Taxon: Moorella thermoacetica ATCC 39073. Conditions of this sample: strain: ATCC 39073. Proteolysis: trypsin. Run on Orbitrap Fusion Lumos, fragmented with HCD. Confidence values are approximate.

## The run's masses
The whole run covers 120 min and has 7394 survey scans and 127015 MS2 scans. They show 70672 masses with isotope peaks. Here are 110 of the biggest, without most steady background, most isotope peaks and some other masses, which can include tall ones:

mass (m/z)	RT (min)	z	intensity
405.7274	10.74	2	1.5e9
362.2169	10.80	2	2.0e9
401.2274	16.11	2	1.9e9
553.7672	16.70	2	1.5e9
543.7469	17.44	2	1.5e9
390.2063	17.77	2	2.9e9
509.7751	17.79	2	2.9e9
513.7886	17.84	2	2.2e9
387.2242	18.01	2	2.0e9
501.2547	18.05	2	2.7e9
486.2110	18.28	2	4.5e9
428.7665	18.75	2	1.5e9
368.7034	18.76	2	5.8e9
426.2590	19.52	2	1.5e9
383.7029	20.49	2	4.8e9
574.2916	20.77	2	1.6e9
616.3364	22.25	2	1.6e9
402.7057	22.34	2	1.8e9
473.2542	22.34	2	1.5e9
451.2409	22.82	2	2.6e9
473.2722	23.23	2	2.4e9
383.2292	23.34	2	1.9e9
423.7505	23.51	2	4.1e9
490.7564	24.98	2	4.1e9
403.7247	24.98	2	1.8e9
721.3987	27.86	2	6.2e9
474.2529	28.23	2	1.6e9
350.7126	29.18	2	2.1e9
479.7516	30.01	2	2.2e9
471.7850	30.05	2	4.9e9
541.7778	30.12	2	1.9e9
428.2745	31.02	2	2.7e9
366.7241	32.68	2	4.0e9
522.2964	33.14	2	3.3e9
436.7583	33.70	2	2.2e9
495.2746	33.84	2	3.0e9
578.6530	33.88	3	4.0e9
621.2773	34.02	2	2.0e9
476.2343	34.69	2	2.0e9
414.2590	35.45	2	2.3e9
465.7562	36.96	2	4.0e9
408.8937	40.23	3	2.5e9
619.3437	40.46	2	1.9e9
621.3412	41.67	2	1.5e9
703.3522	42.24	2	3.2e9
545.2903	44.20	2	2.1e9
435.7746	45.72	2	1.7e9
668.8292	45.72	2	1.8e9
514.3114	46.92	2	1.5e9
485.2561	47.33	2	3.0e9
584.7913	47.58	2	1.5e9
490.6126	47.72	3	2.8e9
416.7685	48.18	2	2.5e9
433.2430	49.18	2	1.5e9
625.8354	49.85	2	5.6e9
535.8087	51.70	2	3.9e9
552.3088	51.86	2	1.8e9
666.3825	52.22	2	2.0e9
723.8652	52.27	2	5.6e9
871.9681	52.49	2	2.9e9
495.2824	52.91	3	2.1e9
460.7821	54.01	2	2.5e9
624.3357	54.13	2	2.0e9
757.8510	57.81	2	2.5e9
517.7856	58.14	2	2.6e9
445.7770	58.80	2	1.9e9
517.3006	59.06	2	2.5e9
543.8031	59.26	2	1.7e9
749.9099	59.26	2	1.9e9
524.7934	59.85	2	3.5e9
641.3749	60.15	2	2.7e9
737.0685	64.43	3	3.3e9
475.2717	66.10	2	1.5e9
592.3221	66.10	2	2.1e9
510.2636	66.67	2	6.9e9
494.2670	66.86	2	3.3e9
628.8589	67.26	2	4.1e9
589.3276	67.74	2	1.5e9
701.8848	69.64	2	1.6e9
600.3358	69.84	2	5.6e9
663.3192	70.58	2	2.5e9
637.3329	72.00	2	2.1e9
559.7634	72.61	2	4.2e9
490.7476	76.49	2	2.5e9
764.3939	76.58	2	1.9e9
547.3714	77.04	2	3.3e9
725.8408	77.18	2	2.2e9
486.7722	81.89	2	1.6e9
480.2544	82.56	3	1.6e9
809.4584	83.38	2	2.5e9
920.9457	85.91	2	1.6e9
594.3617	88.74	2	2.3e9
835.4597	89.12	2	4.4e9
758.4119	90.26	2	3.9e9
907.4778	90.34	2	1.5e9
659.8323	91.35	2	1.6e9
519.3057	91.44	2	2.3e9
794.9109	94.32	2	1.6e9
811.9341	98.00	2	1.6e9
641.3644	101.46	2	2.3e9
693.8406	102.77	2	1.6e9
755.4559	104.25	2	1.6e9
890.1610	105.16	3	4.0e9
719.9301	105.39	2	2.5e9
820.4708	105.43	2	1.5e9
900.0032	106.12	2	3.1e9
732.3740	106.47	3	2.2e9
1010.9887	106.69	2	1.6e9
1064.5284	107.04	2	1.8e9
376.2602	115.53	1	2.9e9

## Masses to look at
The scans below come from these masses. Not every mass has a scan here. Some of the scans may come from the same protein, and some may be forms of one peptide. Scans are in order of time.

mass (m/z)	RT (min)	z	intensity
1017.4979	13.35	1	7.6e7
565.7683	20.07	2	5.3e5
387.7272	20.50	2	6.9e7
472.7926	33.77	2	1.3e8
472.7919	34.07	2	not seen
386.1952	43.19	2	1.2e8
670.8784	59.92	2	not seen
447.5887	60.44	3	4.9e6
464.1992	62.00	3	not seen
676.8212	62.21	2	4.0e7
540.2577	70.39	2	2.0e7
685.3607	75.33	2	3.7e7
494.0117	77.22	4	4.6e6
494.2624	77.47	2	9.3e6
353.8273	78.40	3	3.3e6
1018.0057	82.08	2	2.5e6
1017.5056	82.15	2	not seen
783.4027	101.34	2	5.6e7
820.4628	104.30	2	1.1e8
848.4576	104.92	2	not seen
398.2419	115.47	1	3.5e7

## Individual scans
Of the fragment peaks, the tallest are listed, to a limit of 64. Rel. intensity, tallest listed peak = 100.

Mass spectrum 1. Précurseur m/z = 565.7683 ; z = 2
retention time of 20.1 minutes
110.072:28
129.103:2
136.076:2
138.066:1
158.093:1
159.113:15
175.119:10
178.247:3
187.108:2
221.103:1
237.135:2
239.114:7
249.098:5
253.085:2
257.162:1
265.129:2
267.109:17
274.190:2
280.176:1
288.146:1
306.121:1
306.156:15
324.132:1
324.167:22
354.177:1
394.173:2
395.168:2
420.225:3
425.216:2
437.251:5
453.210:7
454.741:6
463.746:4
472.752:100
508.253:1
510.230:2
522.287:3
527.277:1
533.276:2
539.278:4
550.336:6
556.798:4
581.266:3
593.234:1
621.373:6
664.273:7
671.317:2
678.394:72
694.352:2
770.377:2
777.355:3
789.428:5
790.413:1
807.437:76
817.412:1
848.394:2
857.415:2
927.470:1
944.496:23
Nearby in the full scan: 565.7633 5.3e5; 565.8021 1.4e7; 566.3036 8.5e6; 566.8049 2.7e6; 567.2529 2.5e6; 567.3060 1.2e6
Interpretation: AGGPAIAEEC[+57.0215]R
Certainty: highly likely, 90%
Labelled peaks: 158.093 (a3), 175.119 (y1), 265.129 (b4-H2O), 354.177 (b5), 593.234 (y4), 664.273 (y5), 777.355 (y6), 848.394 (y7)

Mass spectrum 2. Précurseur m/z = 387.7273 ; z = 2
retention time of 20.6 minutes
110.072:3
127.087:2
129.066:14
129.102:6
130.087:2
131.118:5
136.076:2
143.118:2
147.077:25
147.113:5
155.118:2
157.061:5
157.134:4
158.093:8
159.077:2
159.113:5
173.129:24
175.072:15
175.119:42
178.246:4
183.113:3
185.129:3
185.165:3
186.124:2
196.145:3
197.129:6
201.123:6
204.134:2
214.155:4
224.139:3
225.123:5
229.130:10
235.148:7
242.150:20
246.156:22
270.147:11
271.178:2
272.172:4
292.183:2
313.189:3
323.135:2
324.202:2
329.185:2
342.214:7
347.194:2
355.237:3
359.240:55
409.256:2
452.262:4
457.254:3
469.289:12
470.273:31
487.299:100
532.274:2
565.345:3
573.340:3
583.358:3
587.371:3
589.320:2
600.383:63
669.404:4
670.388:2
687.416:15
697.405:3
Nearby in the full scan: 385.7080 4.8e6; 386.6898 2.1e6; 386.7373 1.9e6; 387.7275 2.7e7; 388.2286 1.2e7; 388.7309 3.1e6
Interpretation: SSLQLAR
Certainty: highly likely, 95%
Labelled peaks: 147.077 (a2), 157.061 (b2-H2O), 157.134 (internal LA-CO), 158.093 (y1-NH3), 173.129 (internal SL-CO), 175.072 (b2), 175.119 (y1), 183.113 (internal SL-H2O), 185.129 (internal LA), 201.123 (internal SL), 214.155 (internal LQ-CO), 229.130 (y2-NH3), 242.150 (internal LQ), 246.156 (y2), 270.147 (b3-H2O), 292.183 (y5-NH3++), 313.189 (internal QLA), 342.214 (y3-NH3), 355.237 (internal LQL), 359.240 (y3), 469.289 (y4-H2O), 470.273 (y4-NH3), 487.299 (y4), 583.358 (y5-NH3), 600.383 (y5), 669.404 (y6-H2O), 670.388 (y6-NH3), 687.416 (y6)

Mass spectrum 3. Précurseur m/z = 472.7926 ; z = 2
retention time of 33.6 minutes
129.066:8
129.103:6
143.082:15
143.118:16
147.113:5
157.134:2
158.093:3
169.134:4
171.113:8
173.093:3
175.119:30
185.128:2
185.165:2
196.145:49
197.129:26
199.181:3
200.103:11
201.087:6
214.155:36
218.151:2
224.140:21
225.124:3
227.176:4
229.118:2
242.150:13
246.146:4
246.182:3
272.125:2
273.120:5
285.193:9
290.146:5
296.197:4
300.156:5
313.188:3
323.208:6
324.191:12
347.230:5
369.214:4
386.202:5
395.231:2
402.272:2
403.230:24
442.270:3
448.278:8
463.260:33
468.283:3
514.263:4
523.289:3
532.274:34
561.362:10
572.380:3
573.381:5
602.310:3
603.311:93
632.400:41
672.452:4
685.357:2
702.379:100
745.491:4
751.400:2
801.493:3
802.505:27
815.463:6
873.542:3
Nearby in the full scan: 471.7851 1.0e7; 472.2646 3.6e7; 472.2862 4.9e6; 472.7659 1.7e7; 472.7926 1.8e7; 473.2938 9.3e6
Interpretation: AAGIALTTVK
Certainty: almost certain, 99%
Labelled peaks: 129.103 (y1-H2O), 143.082 (b2), 147.113 (y1), 200.103 (b3), 246.182 (y2), 285.193 (a4), 313.188 (b4), 347.230 (y3), 448.278 (y4), 561.362 (y5), 632.400 (y6), 745.491 (y7), 802.505 (y8), 873.542 (y9)
Further peaks fit a co-eluting peptide: QIVAELDR (2+, m/z 472.26): 175.119 (y1), 242.150 (b2), 290.146 (y2), 403.230 (y3), 532.274 (y4), 603.311 (y5), 702.379 (y6), 815.463 (y7)

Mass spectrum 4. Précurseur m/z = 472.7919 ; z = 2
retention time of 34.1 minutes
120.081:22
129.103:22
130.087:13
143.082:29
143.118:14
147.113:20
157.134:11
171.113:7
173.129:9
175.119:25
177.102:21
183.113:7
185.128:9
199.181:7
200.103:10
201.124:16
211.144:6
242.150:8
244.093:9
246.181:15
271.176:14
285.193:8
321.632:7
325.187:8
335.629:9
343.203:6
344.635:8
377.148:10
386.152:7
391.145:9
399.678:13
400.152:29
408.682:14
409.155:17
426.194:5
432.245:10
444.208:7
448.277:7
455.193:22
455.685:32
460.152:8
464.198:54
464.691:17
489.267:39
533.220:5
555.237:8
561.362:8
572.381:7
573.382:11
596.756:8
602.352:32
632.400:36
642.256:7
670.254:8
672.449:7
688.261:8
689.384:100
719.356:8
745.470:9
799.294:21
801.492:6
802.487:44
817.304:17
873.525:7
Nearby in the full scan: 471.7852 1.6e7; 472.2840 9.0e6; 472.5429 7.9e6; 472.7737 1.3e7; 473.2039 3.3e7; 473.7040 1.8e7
Same precursor as scan 3 and at about the same time. Shared peaks include that scan's b2, b3, y1, y2, y4, y5 and y6.
Interpretation: AAGIALTTVK
Certainty: almost certain, 99%
Labelled peaks: 129.103 (y1-H2O), 130.087 (y1-NH3), 143.082 (b2), 147.113 (y1), 200.103 (b3), 246.181 (y2), 448.277 (y4), 561.362 (y5), 632.400 (y6)
Further peaks fit a co-eluting peptide: AAISLGGEVK (2+, m/z 472.77): 432.245 (y4), 489.267 (y5), 602.352 (y6), 689.384 (y7)

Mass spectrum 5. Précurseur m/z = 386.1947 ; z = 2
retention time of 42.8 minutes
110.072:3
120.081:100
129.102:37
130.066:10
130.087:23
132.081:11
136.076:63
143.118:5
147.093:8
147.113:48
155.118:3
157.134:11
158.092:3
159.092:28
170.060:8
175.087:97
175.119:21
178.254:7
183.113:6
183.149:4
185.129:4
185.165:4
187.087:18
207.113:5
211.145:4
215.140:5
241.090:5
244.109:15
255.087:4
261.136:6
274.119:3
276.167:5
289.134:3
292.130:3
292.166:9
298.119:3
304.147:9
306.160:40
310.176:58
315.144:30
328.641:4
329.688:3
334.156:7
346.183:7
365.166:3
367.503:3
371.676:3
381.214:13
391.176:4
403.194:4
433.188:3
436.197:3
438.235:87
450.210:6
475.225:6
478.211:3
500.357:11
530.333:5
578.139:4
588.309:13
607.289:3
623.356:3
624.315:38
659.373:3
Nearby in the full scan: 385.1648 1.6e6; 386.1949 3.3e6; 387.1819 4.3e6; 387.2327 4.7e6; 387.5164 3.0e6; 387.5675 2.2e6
Interpretation: not identified

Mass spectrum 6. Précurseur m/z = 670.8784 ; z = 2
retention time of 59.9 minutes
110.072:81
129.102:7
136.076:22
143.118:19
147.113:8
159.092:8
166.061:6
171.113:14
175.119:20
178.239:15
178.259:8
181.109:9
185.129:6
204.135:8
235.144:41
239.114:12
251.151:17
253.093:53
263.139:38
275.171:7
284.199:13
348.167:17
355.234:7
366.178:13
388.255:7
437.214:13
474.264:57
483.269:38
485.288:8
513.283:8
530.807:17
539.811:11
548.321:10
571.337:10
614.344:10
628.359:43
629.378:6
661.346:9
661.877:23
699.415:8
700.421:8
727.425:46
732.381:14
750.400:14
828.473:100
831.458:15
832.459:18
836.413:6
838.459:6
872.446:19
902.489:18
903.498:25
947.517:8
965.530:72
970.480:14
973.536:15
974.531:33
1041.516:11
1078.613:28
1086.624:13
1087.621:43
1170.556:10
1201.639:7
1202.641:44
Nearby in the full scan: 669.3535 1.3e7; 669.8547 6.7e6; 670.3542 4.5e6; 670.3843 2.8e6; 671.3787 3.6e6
Interpretation: YVIHTVGPIWR
Certainty: almost certain, 99%
Labelled peaks: 110.072 (imm H), 136.076 (imm Y), 159.092 (imm W), 175.119 (y1), 235.144 (a2), 239.114 (internal HT), 251.151 (internal IH), 263.139 (b2), 474.264 (y8-H2O++), 483.269 (y8++), 485.288 (a4), 513.283 (b4), 530.807 (y9-H2O++), 539.811 (y9++), 571.337 (y4), 628.359 (y5), 661.877 (parent-H2O++), 727.425 (y6), 828.473 (y7), 947.517 (y8-H2O), 965.530 (y8), 1078.613 (y9)

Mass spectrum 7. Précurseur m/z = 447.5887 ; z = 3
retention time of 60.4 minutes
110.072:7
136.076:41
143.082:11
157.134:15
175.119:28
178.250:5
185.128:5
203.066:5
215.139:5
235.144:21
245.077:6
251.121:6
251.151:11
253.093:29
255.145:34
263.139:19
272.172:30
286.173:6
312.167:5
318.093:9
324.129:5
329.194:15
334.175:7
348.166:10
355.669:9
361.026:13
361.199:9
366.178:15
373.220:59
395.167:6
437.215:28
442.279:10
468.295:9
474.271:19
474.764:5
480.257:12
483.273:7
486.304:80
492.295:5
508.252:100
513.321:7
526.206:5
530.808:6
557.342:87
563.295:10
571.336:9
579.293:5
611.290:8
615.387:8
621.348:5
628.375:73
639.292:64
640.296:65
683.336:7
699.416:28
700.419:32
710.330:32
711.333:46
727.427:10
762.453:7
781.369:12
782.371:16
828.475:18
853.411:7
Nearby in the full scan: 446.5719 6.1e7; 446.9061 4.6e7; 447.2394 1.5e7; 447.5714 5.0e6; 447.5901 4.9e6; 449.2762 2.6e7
The same neutral mass as scan 6, in a different charge state. Shared peaks include scan 6's b2, y1, y4, y6, y7 and y8++.
Interpretation: YVIHTVGPIWR
Certainty: almost certain, 99%
Labelled peaks: 110.072 (imm H), 136.076 (imm Y), 175.119 (y1), 235.144 (a2), 263.139 (b2), 286.173 (y4++), 361.199 (y2), 483.273 (y8++), 530.808 (y9-H2O++), 571.336 (y4), 727.427 (y6), 828.475 (y7)
Further peaks fit a co-eluting peptide: HDLAAMAAAITPR (3+, m/z 446.57): 253.093 (b2), 272.172 (y2), 366.178 (b3), 373.220 (y3), 437.215 (b4), 486.304 (y4), 508.252 (b5), 557.342 (y5), 628.375 (y6), 639.292 (b6), 699.416 (y7), 710.330 (b7), 781.369 (b8)

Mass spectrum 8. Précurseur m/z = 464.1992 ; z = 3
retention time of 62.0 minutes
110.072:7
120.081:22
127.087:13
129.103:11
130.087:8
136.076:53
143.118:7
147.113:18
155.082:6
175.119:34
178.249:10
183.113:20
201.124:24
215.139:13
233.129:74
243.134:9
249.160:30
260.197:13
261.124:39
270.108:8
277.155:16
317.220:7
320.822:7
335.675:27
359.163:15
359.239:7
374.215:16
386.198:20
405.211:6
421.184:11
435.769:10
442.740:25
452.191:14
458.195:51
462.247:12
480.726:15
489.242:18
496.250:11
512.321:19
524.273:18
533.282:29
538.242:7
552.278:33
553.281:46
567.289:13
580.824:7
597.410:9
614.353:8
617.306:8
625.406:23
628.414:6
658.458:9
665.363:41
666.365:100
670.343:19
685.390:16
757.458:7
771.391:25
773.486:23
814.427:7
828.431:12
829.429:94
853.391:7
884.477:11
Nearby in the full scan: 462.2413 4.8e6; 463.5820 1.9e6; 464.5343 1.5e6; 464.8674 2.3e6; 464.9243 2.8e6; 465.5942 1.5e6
Interpretation: EGEDELLASAYR with a calcium ion in place of two protons (+37.947 Da); the site is not settled
Certainty: about even, 40%
Labelled peaks: 136.076 (imm Y), 175.119 (y1), 359.163 (y9+++), 421.184 (y11+++), 458.195 (parent-H2O+++), 480.726 (y8++), 496.250 (y4), 538.242 (y9++), 567.289 (y5)

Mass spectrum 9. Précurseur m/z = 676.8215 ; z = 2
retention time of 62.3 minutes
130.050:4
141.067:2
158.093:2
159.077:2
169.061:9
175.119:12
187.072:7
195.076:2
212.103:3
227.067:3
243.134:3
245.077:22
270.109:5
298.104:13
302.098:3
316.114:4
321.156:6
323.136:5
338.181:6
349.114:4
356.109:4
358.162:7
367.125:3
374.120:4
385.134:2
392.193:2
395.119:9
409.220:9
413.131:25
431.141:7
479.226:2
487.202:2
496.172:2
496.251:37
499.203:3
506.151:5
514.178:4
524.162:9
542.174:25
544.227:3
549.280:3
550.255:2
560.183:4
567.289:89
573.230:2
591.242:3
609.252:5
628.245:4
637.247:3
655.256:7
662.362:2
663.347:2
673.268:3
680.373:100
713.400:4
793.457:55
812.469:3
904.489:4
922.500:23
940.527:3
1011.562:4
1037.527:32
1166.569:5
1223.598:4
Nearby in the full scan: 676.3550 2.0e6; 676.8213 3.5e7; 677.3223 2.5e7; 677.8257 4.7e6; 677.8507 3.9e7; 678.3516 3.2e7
Interpretation: EGEDELLASAYR
Certainty: almost certain, 99%
Labelled peaks: 158.093 (y1-NH3), 159.077 (a2), 169.061 (b2-H2O), 175.119 (y1), 187.072 (b2), 227.067 (internal ED-H2O), 243.134 (internal EL), 245.077 (internal ED), 298.104 (b3-H2O), 302.098 (internal GED), 316.114 (b3), 321.156 (y2-NH3), 338.181 (y2), 356.109 (internal EDE-H2O), 358.162 (internal DEL), 374.120 (internal EDE), 392.193 (y3-NH3), 409.220 (y3), 413.131 (b4-H2O), 431.141 (b4), 479.226 (y4-NH3), 487.202 (internal EDEL), 496.251 (y4), 542.174 (b5-H2O), 549.280 (y5-H2O), 560.183 (b5), 567.289 (y5), 655.256 (b6-H2O), 662.362 (y6-H2O), 663.347 (y6-NH3), 673.268 (b6), 680.373 (y6), 793.457 (y7), 904.489 (y8-H2O), 922.500 (y8), 1037.527 (y9), 1166.569 (y10), 1223.598 (y11)
Further peaks fit a co-eluting peptide: NPEAQVYVLYR (2+, m/z 676.35): 212.103 (b2), 713.400 (y5), 812.469 (y6), 940.527 (y7), 1011.562 (y8)

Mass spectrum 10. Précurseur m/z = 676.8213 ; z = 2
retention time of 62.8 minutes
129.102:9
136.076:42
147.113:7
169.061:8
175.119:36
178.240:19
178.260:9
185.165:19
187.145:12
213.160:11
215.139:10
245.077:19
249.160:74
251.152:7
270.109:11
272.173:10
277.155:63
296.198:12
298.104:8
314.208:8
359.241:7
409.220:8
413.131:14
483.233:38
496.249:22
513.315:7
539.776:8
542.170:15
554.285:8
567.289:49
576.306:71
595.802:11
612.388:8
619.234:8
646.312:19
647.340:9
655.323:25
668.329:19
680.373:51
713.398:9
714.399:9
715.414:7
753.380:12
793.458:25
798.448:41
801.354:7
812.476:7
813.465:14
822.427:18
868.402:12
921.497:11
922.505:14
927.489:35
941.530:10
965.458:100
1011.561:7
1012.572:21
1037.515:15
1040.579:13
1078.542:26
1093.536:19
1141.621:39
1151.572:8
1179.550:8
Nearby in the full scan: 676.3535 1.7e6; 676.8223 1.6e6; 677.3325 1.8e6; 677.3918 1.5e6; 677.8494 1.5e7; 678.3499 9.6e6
The same precursor as scan 9. Recurring here: that scan's y1, y3, y4, y5, y6, y7 and y8.
Interpretation: EGEDELLASAYR
Certainty: almost certain, 99%
Labelled peaks: 136.076 (imm Y), 169.061 (b2-H2O), 175.119 (y1), 298.104 (b3-H2O), 409.220 (y3), 413.131 (b4-H2O), 496.249 (y4), 542.170 (b5-H2O), 567.289 (y5), 680.373 (y6), 793.458 (y7), 922.505 (y8)

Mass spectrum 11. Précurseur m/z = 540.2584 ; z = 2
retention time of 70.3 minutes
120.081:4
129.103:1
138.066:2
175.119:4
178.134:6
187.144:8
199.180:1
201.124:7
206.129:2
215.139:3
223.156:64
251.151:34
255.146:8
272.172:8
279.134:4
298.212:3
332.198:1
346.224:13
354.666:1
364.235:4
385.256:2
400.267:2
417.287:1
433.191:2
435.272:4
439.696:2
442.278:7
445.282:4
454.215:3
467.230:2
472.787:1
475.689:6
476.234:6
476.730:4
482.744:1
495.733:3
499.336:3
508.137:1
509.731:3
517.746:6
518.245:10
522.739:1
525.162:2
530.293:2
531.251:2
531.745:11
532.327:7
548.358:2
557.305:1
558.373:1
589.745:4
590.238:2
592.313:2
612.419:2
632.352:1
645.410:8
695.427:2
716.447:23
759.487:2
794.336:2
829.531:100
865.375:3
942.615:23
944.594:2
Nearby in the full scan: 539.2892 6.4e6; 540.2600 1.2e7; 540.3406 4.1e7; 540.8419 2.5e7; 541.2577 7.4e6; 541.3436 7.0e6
Interpretation: unassigned

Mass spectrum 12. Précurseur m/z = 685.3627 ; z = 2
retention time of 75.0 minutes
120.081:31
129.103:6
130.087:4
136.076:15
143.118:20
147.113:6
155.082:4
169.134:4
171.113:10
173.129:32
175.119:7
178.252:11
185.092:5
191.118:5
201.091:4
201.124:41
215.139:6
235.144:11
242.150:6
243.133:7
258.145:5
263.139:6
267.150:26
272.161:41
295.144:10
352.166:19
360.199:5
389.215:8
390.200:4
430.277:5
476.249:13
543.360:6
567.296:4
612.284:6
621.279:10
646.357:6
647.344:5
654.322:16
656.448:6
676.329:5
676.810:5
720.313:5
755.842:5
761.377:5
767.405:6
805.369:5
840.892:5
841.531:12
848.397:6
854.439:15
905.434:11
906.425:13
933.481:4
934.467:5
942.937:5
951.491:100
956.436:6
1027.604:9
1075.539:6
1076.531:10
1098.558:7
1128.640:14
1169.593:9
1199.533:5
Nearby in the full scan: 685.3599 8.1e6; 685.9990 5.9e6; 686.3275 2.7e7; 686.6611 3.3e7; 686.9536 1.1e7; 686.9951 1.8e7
Interpretation: SLAFPSISTGAYR
Certainty: almost certain, 99%
Labelled peaks: 120.081 (imm F), 136.076 (imm Y), 173.129 (a2), 175.119 (y1), 185.092 (internal PS), 201.124 (b2), 272.161 (b3), 476.249 (y9++), 654.322 (y6), 767.405 (y7), 854.439 (y8), 933.481 (y9-H2O), 934.467 (y9-NH3), 951.491 (y9), 1098.558 (y10), 1169.593 (y11)
Further peaks fit a co-eluting peptide: FFGLGSDGTVGANK (2+, m/z 685.34): 147.113 (y1), 295.144 (b2), 352.166 (b3), 389.215 (y4), 646.357 (y7), 761.377 (y8), 905.434 (y10), 1075.539 (y12)

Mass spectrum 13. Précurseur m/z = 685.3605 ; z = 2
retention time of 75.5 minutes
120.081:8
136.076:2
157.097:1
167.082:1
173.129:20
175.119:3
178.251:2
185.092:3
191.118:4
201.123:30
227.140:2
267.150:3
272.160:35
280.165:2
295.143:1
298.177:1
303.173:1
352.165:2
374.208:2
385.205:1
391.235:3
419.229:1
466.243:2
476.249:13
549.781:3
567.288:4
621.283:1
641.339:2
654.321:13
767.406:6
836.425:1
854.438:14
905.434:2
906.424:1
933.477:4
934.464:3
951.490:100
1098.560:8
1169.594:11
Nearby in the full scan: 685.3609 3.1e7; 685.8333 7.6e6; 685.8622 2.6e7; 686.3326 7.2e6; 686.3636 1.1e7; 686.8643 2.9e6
Same precursor as scan 12. Recurring here: scan 12's y1, y6, y7, y8, y9, y9++, y10 and y11.
Interpretation: SLAFPSISTGAYR
Certainty: almost certain, 99%
Labelled peaks: 120.081 (imm F), 136.076 (imm Y), 157.097 (internal PS-CO), 167.082 (internal PS-H2O), 173.129 (a2), 175.119 (y1), 185.092 (internal PS), 201.123 (b2), 272.160 (b3), 280.165 (internal PSI-H2O), 298.177 (internal PSI), 385.205 (internal PSIS), 391.235 (a4), 419.229 (b4), 466.243 (y4), 476.249 (y9++), 549.781 (y10++), 567.288 (y5), 654.321 (y6), 767.406 (y7), 836.425 (y8-H2O), 854.438 (y8), 933.477 (y9-H2O), 934.464 (y9-NH3), 951.490 (y9), 1098.560 (y10), 1169.594 (y11)

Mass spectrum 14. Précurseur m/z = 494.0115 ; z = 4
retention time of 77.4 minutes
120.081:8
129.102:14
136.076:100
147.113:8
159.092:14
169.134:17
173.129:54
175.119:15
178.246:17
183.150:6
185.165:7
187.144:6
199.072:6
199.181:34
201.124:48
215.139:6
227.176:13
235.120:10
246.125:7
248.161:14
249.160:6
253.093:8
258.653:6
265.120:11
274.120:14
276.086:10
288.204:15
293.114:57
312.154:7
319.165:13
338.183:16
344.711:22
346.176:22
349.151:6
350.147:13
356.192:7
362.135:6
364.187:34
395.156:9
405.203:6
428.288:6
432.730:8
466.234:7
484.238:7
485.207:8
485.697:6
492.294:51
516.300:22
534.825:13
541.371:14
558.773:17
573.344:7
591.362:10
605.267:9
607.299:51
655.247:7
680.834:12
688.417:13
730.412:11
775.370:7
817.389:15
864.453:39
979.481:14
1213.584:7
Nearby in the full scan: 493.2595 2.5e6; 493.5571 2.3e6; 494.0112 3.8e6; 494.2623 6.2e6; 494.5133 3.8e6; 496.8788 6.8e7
Interpretation: ILISWFPHDPNHPIMR
Certainty: almost certain, 99%
Labelled peaks: 120.081 (imm F), 159.092 (imm W), 175.119 (y1), 199.181 (a2), 227.176 (b2), 258.653 (y4++), 350.147 (internal PHD), 405.203 (y10+++), 432.730 (y7++), 516.300 (y4), 558.773 (y9++), 607.299 (y10++), 680.834 (y11++), 817.389 (y13++), 864.453 (y7), 979.481 (y8), 1213.584 (y10)

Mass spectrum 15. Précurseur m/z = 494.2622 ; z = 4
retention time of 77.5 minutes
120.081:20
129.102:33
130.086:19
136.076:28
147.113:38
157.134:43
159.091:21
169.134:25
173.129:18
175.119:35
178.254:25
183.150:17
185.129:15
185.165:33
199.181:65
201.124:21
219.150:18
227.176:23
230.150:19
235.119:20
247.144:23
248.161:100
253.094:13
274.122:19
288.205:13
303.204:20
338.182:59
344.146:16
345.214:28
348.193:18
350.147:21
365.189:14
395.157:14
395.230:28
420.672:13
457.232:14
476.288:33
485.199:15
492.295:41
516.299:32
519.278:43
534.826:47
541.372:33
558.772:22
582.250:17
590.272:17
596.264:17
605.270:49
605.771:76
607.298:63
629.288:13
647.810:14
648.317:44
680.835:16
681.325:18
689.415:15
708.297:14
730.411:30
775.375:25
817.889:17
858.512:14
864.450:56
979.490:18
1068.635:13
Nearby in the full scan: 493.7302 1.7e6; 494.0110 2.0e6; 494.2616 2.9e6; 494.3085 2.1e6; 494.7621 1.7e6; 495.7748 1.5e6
Interpretation: ILISWFPHDPNHPIMR picked at isotope +1
Certainty: almost certain, 99%
Labelled peaks: 120.081 (imm F), 159.091 (imm W), 175.119 (y1), 199.181 (a2), 227.176 (b2), 350.147 (internal PHD), 516.299 (y4), 558.772 (y9++), 607.298 (y10++), 680.835 (y11++), 864.450 (y7)

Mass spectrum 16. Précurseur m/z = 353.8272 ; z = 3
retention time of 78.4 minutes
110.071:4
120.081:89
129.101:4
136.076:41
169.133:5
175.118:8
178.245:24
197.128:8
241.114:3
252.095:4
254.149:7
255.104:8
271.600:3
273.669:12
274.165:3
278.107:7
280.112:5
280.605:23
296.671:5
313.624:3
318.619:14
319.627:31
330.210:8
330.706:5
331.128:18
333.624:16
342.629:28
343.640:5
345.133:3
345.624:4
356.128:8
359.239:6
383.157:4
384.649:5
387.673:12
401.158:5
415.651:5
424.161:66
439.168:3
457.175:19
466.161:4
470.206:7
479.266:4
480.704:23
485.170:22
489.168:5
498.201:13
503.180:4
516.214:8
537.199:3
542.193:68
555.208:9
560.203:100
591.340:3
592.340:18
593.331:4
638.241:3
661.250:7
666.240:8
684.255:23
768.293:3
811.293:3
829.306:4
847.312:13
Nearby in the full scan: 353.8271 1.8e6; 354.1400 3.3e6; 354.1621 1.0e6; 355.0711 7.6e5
Interpretation: no confident match

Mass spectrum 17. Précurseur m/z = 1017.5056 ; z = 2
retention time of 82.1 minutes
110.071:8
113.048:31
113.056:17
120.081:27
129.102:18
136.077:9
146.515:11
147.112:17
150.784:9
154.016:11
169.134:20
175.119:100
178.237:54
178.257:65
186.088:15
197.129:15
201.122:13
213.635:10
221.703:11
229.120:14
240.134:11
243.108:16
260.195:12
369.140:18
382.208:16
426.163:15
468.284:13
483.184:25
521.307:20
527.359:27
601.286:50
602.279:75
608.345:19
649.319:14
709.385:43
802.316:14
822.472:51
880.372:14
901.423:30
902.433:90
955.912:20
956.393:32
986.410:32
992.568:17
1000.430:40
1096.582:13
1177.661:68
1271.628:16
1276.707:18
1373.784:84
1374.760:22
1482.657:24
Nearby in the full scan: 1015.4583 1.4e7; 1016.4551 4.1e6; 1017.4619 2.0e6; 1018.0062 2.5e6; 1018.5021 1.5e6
Interpretation: EEQGGC[+57.0215]PVGQAVITSGGFLK
Certainty: almost certain, 99%
Labelled peaks: 120.081 (imm F), 129.102 (y1-H2O), 147.112 (y1), 243.108 (internal QGG), 260.195 (y2), 369.140 (b3-H2O), 382.208 (internal PVGQ), 426.163 (b4-H2O), 483.184 (b5-H2O), 521.307 (y5), 608.345 (y6), 709.385 (y7), 822.472 (y8), 992.568 (y10), 1177.661 (y12), 1276.707 (y13), 1373.784 (y14)

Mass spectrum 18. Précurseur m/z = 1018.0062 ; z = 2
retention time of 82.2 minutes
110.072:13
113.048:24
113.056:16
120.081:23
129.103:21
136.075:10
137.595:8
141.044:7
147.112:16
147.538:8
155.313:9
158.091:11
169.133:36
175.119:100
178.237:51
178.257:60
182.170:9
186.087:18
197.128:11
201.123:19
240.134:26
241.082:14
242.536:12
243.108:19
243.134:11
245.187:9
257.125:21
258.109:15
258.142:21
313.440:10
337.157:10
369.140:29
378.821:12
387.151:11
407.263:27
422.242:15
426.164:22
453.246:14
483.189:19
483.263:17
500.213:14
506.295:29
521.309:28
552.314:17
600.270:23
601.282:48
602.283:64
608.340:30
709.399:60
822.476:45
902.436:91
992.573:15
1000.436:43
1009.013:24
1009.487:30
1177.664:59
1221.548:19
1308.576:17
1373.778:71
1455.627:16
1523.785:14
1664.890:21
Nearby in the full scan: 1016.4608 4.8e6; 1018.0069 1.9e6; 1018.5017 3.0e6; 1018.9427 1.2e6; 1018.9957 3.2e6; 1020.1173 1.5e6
Interpretation: EEQGGC[+57.0215]PVGQAVITSGGFLK picked at isotope +1
Certainty: almost certain, 99%
Labelled peaks: 120.081 (imm F), 129.103 (y1-H2O), 147.112 (y1), 241.082 (b2-H2O), 243.108 (internal QGG), 257.125 (internal GQA), 369.140 (b3-H2O), 387.151 (b3), 407.263 (y3), 426.164 (b4-H2O), 453.246 (internal PVGQA), 483.189 (b5-H2O), 521.309 (y5), 552.314 (y11-NH3++), 608.340 (y6), 709.399 (y7), 822.476 (y8), 992.573 (y10), 1177.664 (y12), 1308.576 (b13-NH3), 1373.778 (y14)

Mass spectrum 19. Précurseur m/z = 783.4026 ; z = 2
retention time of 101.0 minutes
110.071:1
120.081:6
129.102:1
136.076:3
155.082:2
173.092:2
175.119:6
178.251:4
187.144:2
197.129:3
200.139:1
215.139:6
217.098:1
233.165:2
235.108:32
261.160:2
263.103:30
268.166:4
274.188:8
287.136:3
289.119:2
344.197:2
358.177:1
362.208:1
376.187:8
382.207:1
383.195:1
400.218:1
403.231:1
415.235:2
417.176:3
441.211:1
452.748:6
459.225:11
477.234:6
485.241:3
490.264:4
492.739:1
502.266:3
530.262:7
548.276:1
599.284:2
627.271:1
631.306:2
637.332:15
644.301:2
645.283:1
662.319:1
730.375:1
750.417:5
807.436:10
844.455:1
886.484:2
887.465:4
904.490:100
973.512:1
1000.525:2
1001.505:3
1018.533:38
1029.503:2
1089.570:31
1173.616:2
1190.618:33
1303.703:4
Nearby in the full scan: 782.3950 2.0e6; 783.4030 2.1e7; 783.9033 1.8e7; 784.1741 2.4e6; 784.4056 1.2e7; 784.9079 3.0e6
Interpretation: DFLTANPGIFSEVR
Certainty: almost certain, 99%
Labelled peaks: 120.081 (imm F), 155.082 (internal PG), 173.092 (internal TA), 175.119 (y1), 187.144 (internal LT-CO), 197.129 (internal LT-H2O), 215.139 (internal LT), 233.165 (internal FL-CO), 235.108 (a2), 261.160 (internal FL), 263.103 (b2), 268.166 (internal PGI), 274.188 (y2), 287.136 (internal TAN), 344.197 (internal FLT-H2O), 358.177 (b3-H2O), 362.208 (internal FLT), 376.187 (b3), 382.207 (internal NPGI), 400.218 (internal LTAN), 403.231 (y3), 415.235 (internal PGIF), 452.748 (y8++), 459.225 (b4-H2O), 477.234 (b4), 490.264 (y4), 502.266 (internal PGIFS), 530.262 (b5-H2O), 548.276 (b5), 631.306 (internal PGIFSE), 637.332 (y5), 644.301 (b6-H2O), 645.283 (b6-NH3), 662.319 (b6), 750.417 (y6), 807.436 (y7), 886.484 (y8-H2O), 887.465 (y8-NH3), 904.490 (y8), 1000.525 (y9-H2O), 1001.505 (y9-NH3), 1018.533 (y9), 1089.570 (y10), 1190.618 (y11), 1303.703 (y12)

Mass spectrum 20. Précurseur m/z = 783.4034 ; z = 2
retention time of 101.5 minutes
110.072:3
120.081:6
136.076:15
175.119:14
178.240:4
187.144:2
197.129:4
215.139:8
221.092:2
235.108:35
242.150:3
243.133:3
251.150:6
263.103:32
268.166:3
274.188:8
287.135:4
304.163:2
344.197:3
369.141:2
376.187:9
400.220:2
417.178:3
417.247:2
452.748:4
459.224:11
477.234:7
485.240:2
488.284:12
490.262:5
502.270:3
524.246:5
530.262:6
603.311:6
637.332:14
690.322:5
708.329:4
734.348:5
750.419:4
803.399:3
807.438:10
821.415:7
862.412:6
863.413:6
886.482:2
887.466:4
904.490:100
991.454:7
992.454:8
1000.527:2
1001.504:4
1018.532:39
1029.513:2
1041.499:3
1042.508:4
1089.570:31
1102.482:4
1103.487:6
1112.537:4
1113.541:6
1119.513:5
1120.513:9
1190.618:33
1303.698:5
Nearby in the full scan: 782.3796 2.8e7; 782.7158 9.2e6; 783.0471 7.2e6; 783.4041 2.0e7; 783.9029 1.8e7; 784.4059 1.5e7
The same precursor as scan 19 and at about the same time. The peaks in common include scan 19's y6, y7, y8, y8++, y9, y10, y11 and y12.
Interpretation: DFLTANPGIFSEVR
Certainty: almost certain, 99%
Labelled peaks: 120.081 (imm F), 175.119 (y1), 187.144 (internal LT-CO), 197.129 (internal LT-H2O), 215.139 (internal LT), 235.108 (a2), 263.103 (b2), 268.166 (internal PGI), 274.188 (y2), 287.135 (internal TAN), 376.187 (b3), 400.220 (internal LTAN), 452.748 (y8++), 459.224 (b4-H2O), 477.234 (b4), 490.262 (y4), 502.270 (internal PGIFS), 530.262 (b5-H2O), 637.332 (y5), 750.419 (y6), 807.438 (y7), 886.482 (y8-H2O), 887.466 (y8-NH3), 904.490 (y8), 1000.527 (y9-H2O), 1001.504 (y9-NH3), 1018.532 (y9), 1089.570 (y10), 1190.618 (y11), 1303.698 (y12)
Further peaks fit a co-eluting peptide: LHTGDPSLYGAIQEQMDALER (3+, m/z 782.05): 251.150 (b2), 304.163 (y2), 417.247 (y3), 488.284 (y4), 524.246 (b5), 603.311 (y5), 708.329 (b7), 734.348 (y6), 821.415 (b8), 862.412 (y7), 991.454 (y8), 1041.499 (b10), 1112.537 (b11), 1119.513 (y9)

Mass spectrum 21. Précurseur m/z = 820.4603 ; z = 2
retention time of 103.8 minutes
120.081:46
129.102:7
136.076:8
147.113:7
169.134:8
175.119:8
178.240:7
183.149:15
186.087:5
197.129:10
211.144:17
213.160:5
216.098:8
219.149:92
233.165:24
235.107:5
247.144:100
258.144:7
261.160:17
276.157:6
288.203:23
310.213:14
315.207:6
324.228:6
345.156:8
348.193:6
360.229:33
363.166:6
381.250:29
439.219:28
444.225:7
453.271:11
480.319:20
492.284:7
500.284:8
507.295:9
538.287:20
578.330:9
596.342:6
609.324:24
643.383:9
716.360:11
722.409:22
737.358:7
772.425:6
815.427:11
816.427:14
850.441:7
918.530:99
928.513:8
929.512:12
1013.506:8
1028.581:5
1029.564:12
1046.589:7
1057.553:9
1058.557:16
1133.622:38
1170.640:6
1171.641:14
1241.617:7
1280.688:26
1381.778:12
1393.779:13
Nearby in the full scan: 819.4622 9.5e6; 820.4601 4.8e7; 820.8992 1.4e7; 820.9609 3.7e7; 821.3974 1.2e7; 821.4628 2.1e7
Interpretation: FVLFSQPVLAVYEK
Certainty: almost certain, 99%
Labelled peaks: 120.081 (imm F), 129.102 (y1-H2O), 136.076 (imm Y), 147.113 (y1), 169.134 (internal PV-CO), 197.129 (internal PV), 213.160 (internal VL), 216.098 (internal SQ), 219.149 (a2), 233.165 (internal LF-CO), 235.107 (internal FS), 247.144 (b2), 258.144 (y2-H2O), 261.160 (internal LF), 276.157 (y2), 310.213 (internal PVL), 345.156 (internal FSQ-H2O), 348.193 (internal LFS), 360.229 (b3), 363.166 (internal FSQ), 381.250 (internal PVLA), 439.219 (y3), 480.319 (internal PVLAV), 507.295 (b4), 538.287 (y4), 609.324 (y5), 643.383 (internal PVLAVY), 722.409 (y6), 918.530 (y8), 1028.581 (y9-H2O), 1029.564 (y9-NH3), 1046.589 (y9), 1133.622 (y10), 1280.688 (y11), 1393.779 (y12)
Further peaks fit a co-eluting peptide: NADVDLYISFDNVR (2+, m/z 820.90): 175.119 (y1), 186.087 (b2), 737.358 (y6), 850.441 (y7), 1013.506 (y8), 1241.617 (y10)

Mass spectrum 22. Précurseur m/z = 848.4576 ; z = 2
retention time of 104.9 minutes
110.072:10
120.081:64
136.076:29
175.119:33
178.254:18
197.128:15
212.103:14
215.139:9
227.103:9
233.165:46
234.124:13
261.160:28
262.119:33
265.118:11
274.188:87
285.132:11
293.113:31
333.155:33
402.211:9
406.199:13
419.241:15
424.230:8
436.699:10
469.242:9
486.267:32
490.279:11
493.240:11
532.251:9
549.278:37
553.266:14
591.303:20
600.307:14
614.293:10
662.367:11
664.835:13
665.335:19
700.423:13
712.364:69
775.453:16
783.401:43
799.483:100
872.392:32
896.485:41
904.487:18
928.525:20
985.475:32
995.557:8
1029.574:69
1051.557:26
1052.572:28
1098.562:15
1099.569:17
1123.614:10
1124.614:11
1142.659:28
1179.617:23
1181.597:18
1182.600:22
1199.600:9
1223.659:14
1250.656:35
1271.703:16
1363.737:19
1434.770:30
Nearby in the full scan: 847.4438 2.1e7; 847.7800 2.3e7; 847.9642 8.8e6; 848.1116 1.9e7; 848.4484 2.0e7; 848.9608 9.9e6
Interpretation: FIYEITEPVLAPFR picked at isotope +1
Certainty: highly likely, 90%
Labelled peaks: 120.081 (imm F), 136.076 (imm Y), 175.119 (y1), 233.165 (a2), 261.160 (b2), 402.211 (y3-NH3), 406.199 (internal IYE), 419.241 (y3), 490.279 (y4), 553.266 (b4), 799.483 (y7), 928.525 (y8), 1029.574 (y9), 1142.659 (y10), 1271.703 (y11), 1434.770 (y12)

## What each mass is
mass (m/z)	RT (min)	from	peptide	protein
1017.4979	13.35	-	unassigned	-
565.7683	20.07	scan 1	AGGPAIAEEC[+57.0215]R	Appr-1-p processing (Q2RM65)
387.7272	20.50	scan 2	SSLQLAR	Appr-1-p processing (Q2RM65)
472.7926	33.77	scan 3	AAGIALTTVK	Appr-1-p processing (Q2RM65)
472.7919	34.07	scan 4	AAGIALTTVK	Appr-1-p processing (Q2RM65)
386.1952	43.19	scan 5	unassigned	-
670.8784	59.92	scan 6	YVIHTVGPIWR	Appr-1-p processing (Q2RM65)
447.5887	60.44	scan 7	YVIHTVGPIWR	Appr-1-p processing (Q2RM65)
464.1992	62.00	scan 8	EGEDELLASAYR and a calcium ion in place of two protons (+37.947 Da), position not fixed by the fragments (only a guess)	Appr-1-p processing (Q2RM65), if the peptide is right
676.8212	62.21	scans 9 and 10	EGEDELLASAYR	Appr-1-p processing (Q2RM65)
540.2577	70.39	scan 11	unassigned	-
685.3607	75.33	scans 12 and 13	SLAFPSISTGAYR	Appr-1-p processing (Q2RM65)
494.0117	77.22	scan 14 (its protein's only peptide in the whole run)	ILISWFPHDPNHPIMR	YGGT family protein (Q2RK61) (rests on one peptide)
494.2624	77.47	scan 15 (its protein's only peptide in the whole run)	ILISWFPHDPNHPIMR picked at isotope +1	YGGT family protein (Q2RK61) (rests on one peptide)
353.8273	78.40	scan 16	unassigned	-
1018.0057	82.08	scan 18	EEQGGC[+57.0215]PVGQAVITSGGFLK picked at isotope +1	Appr-1-p processing (Q2RM65)
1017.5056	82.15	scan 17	EEQGGC[+57.0215]PVGQAVITSGGFLK	Appr-1-p processing (Q2RM65)
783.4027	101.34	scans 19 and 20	DFLTANPGIFSEVR	Appr-1-p processing (Q2RM65)
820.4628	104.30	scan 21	FVLFSQPVLAVYEK	Appr-1-p processing (Q2RM65)
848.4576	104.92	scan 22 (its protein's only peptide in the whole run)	FIYEITEPVLAPFR picked at isotope +1	YGGT family protein (Q2RK61) (rests on one peptide)
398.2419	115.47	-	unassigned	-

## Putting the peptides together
- Scans 1, 2, 3, 4, 6, 7, 9, 10, 12, 13, 17, 18, 19, 20 and 21: 9 peptides of Appr-1-p processing (Moth_0135, Q2RM65). These scans cover residues 46-56, 60-79, 82-92, 96-114, 120-132 and 138-175 of its 186 residues. Scan 8 may belong here too.
- Scans 14, 15 and 22: 2 peptides of YGGT family protein (Moth_0861, Q2RK61). These scans cover residues 23-52 of its 88 residues.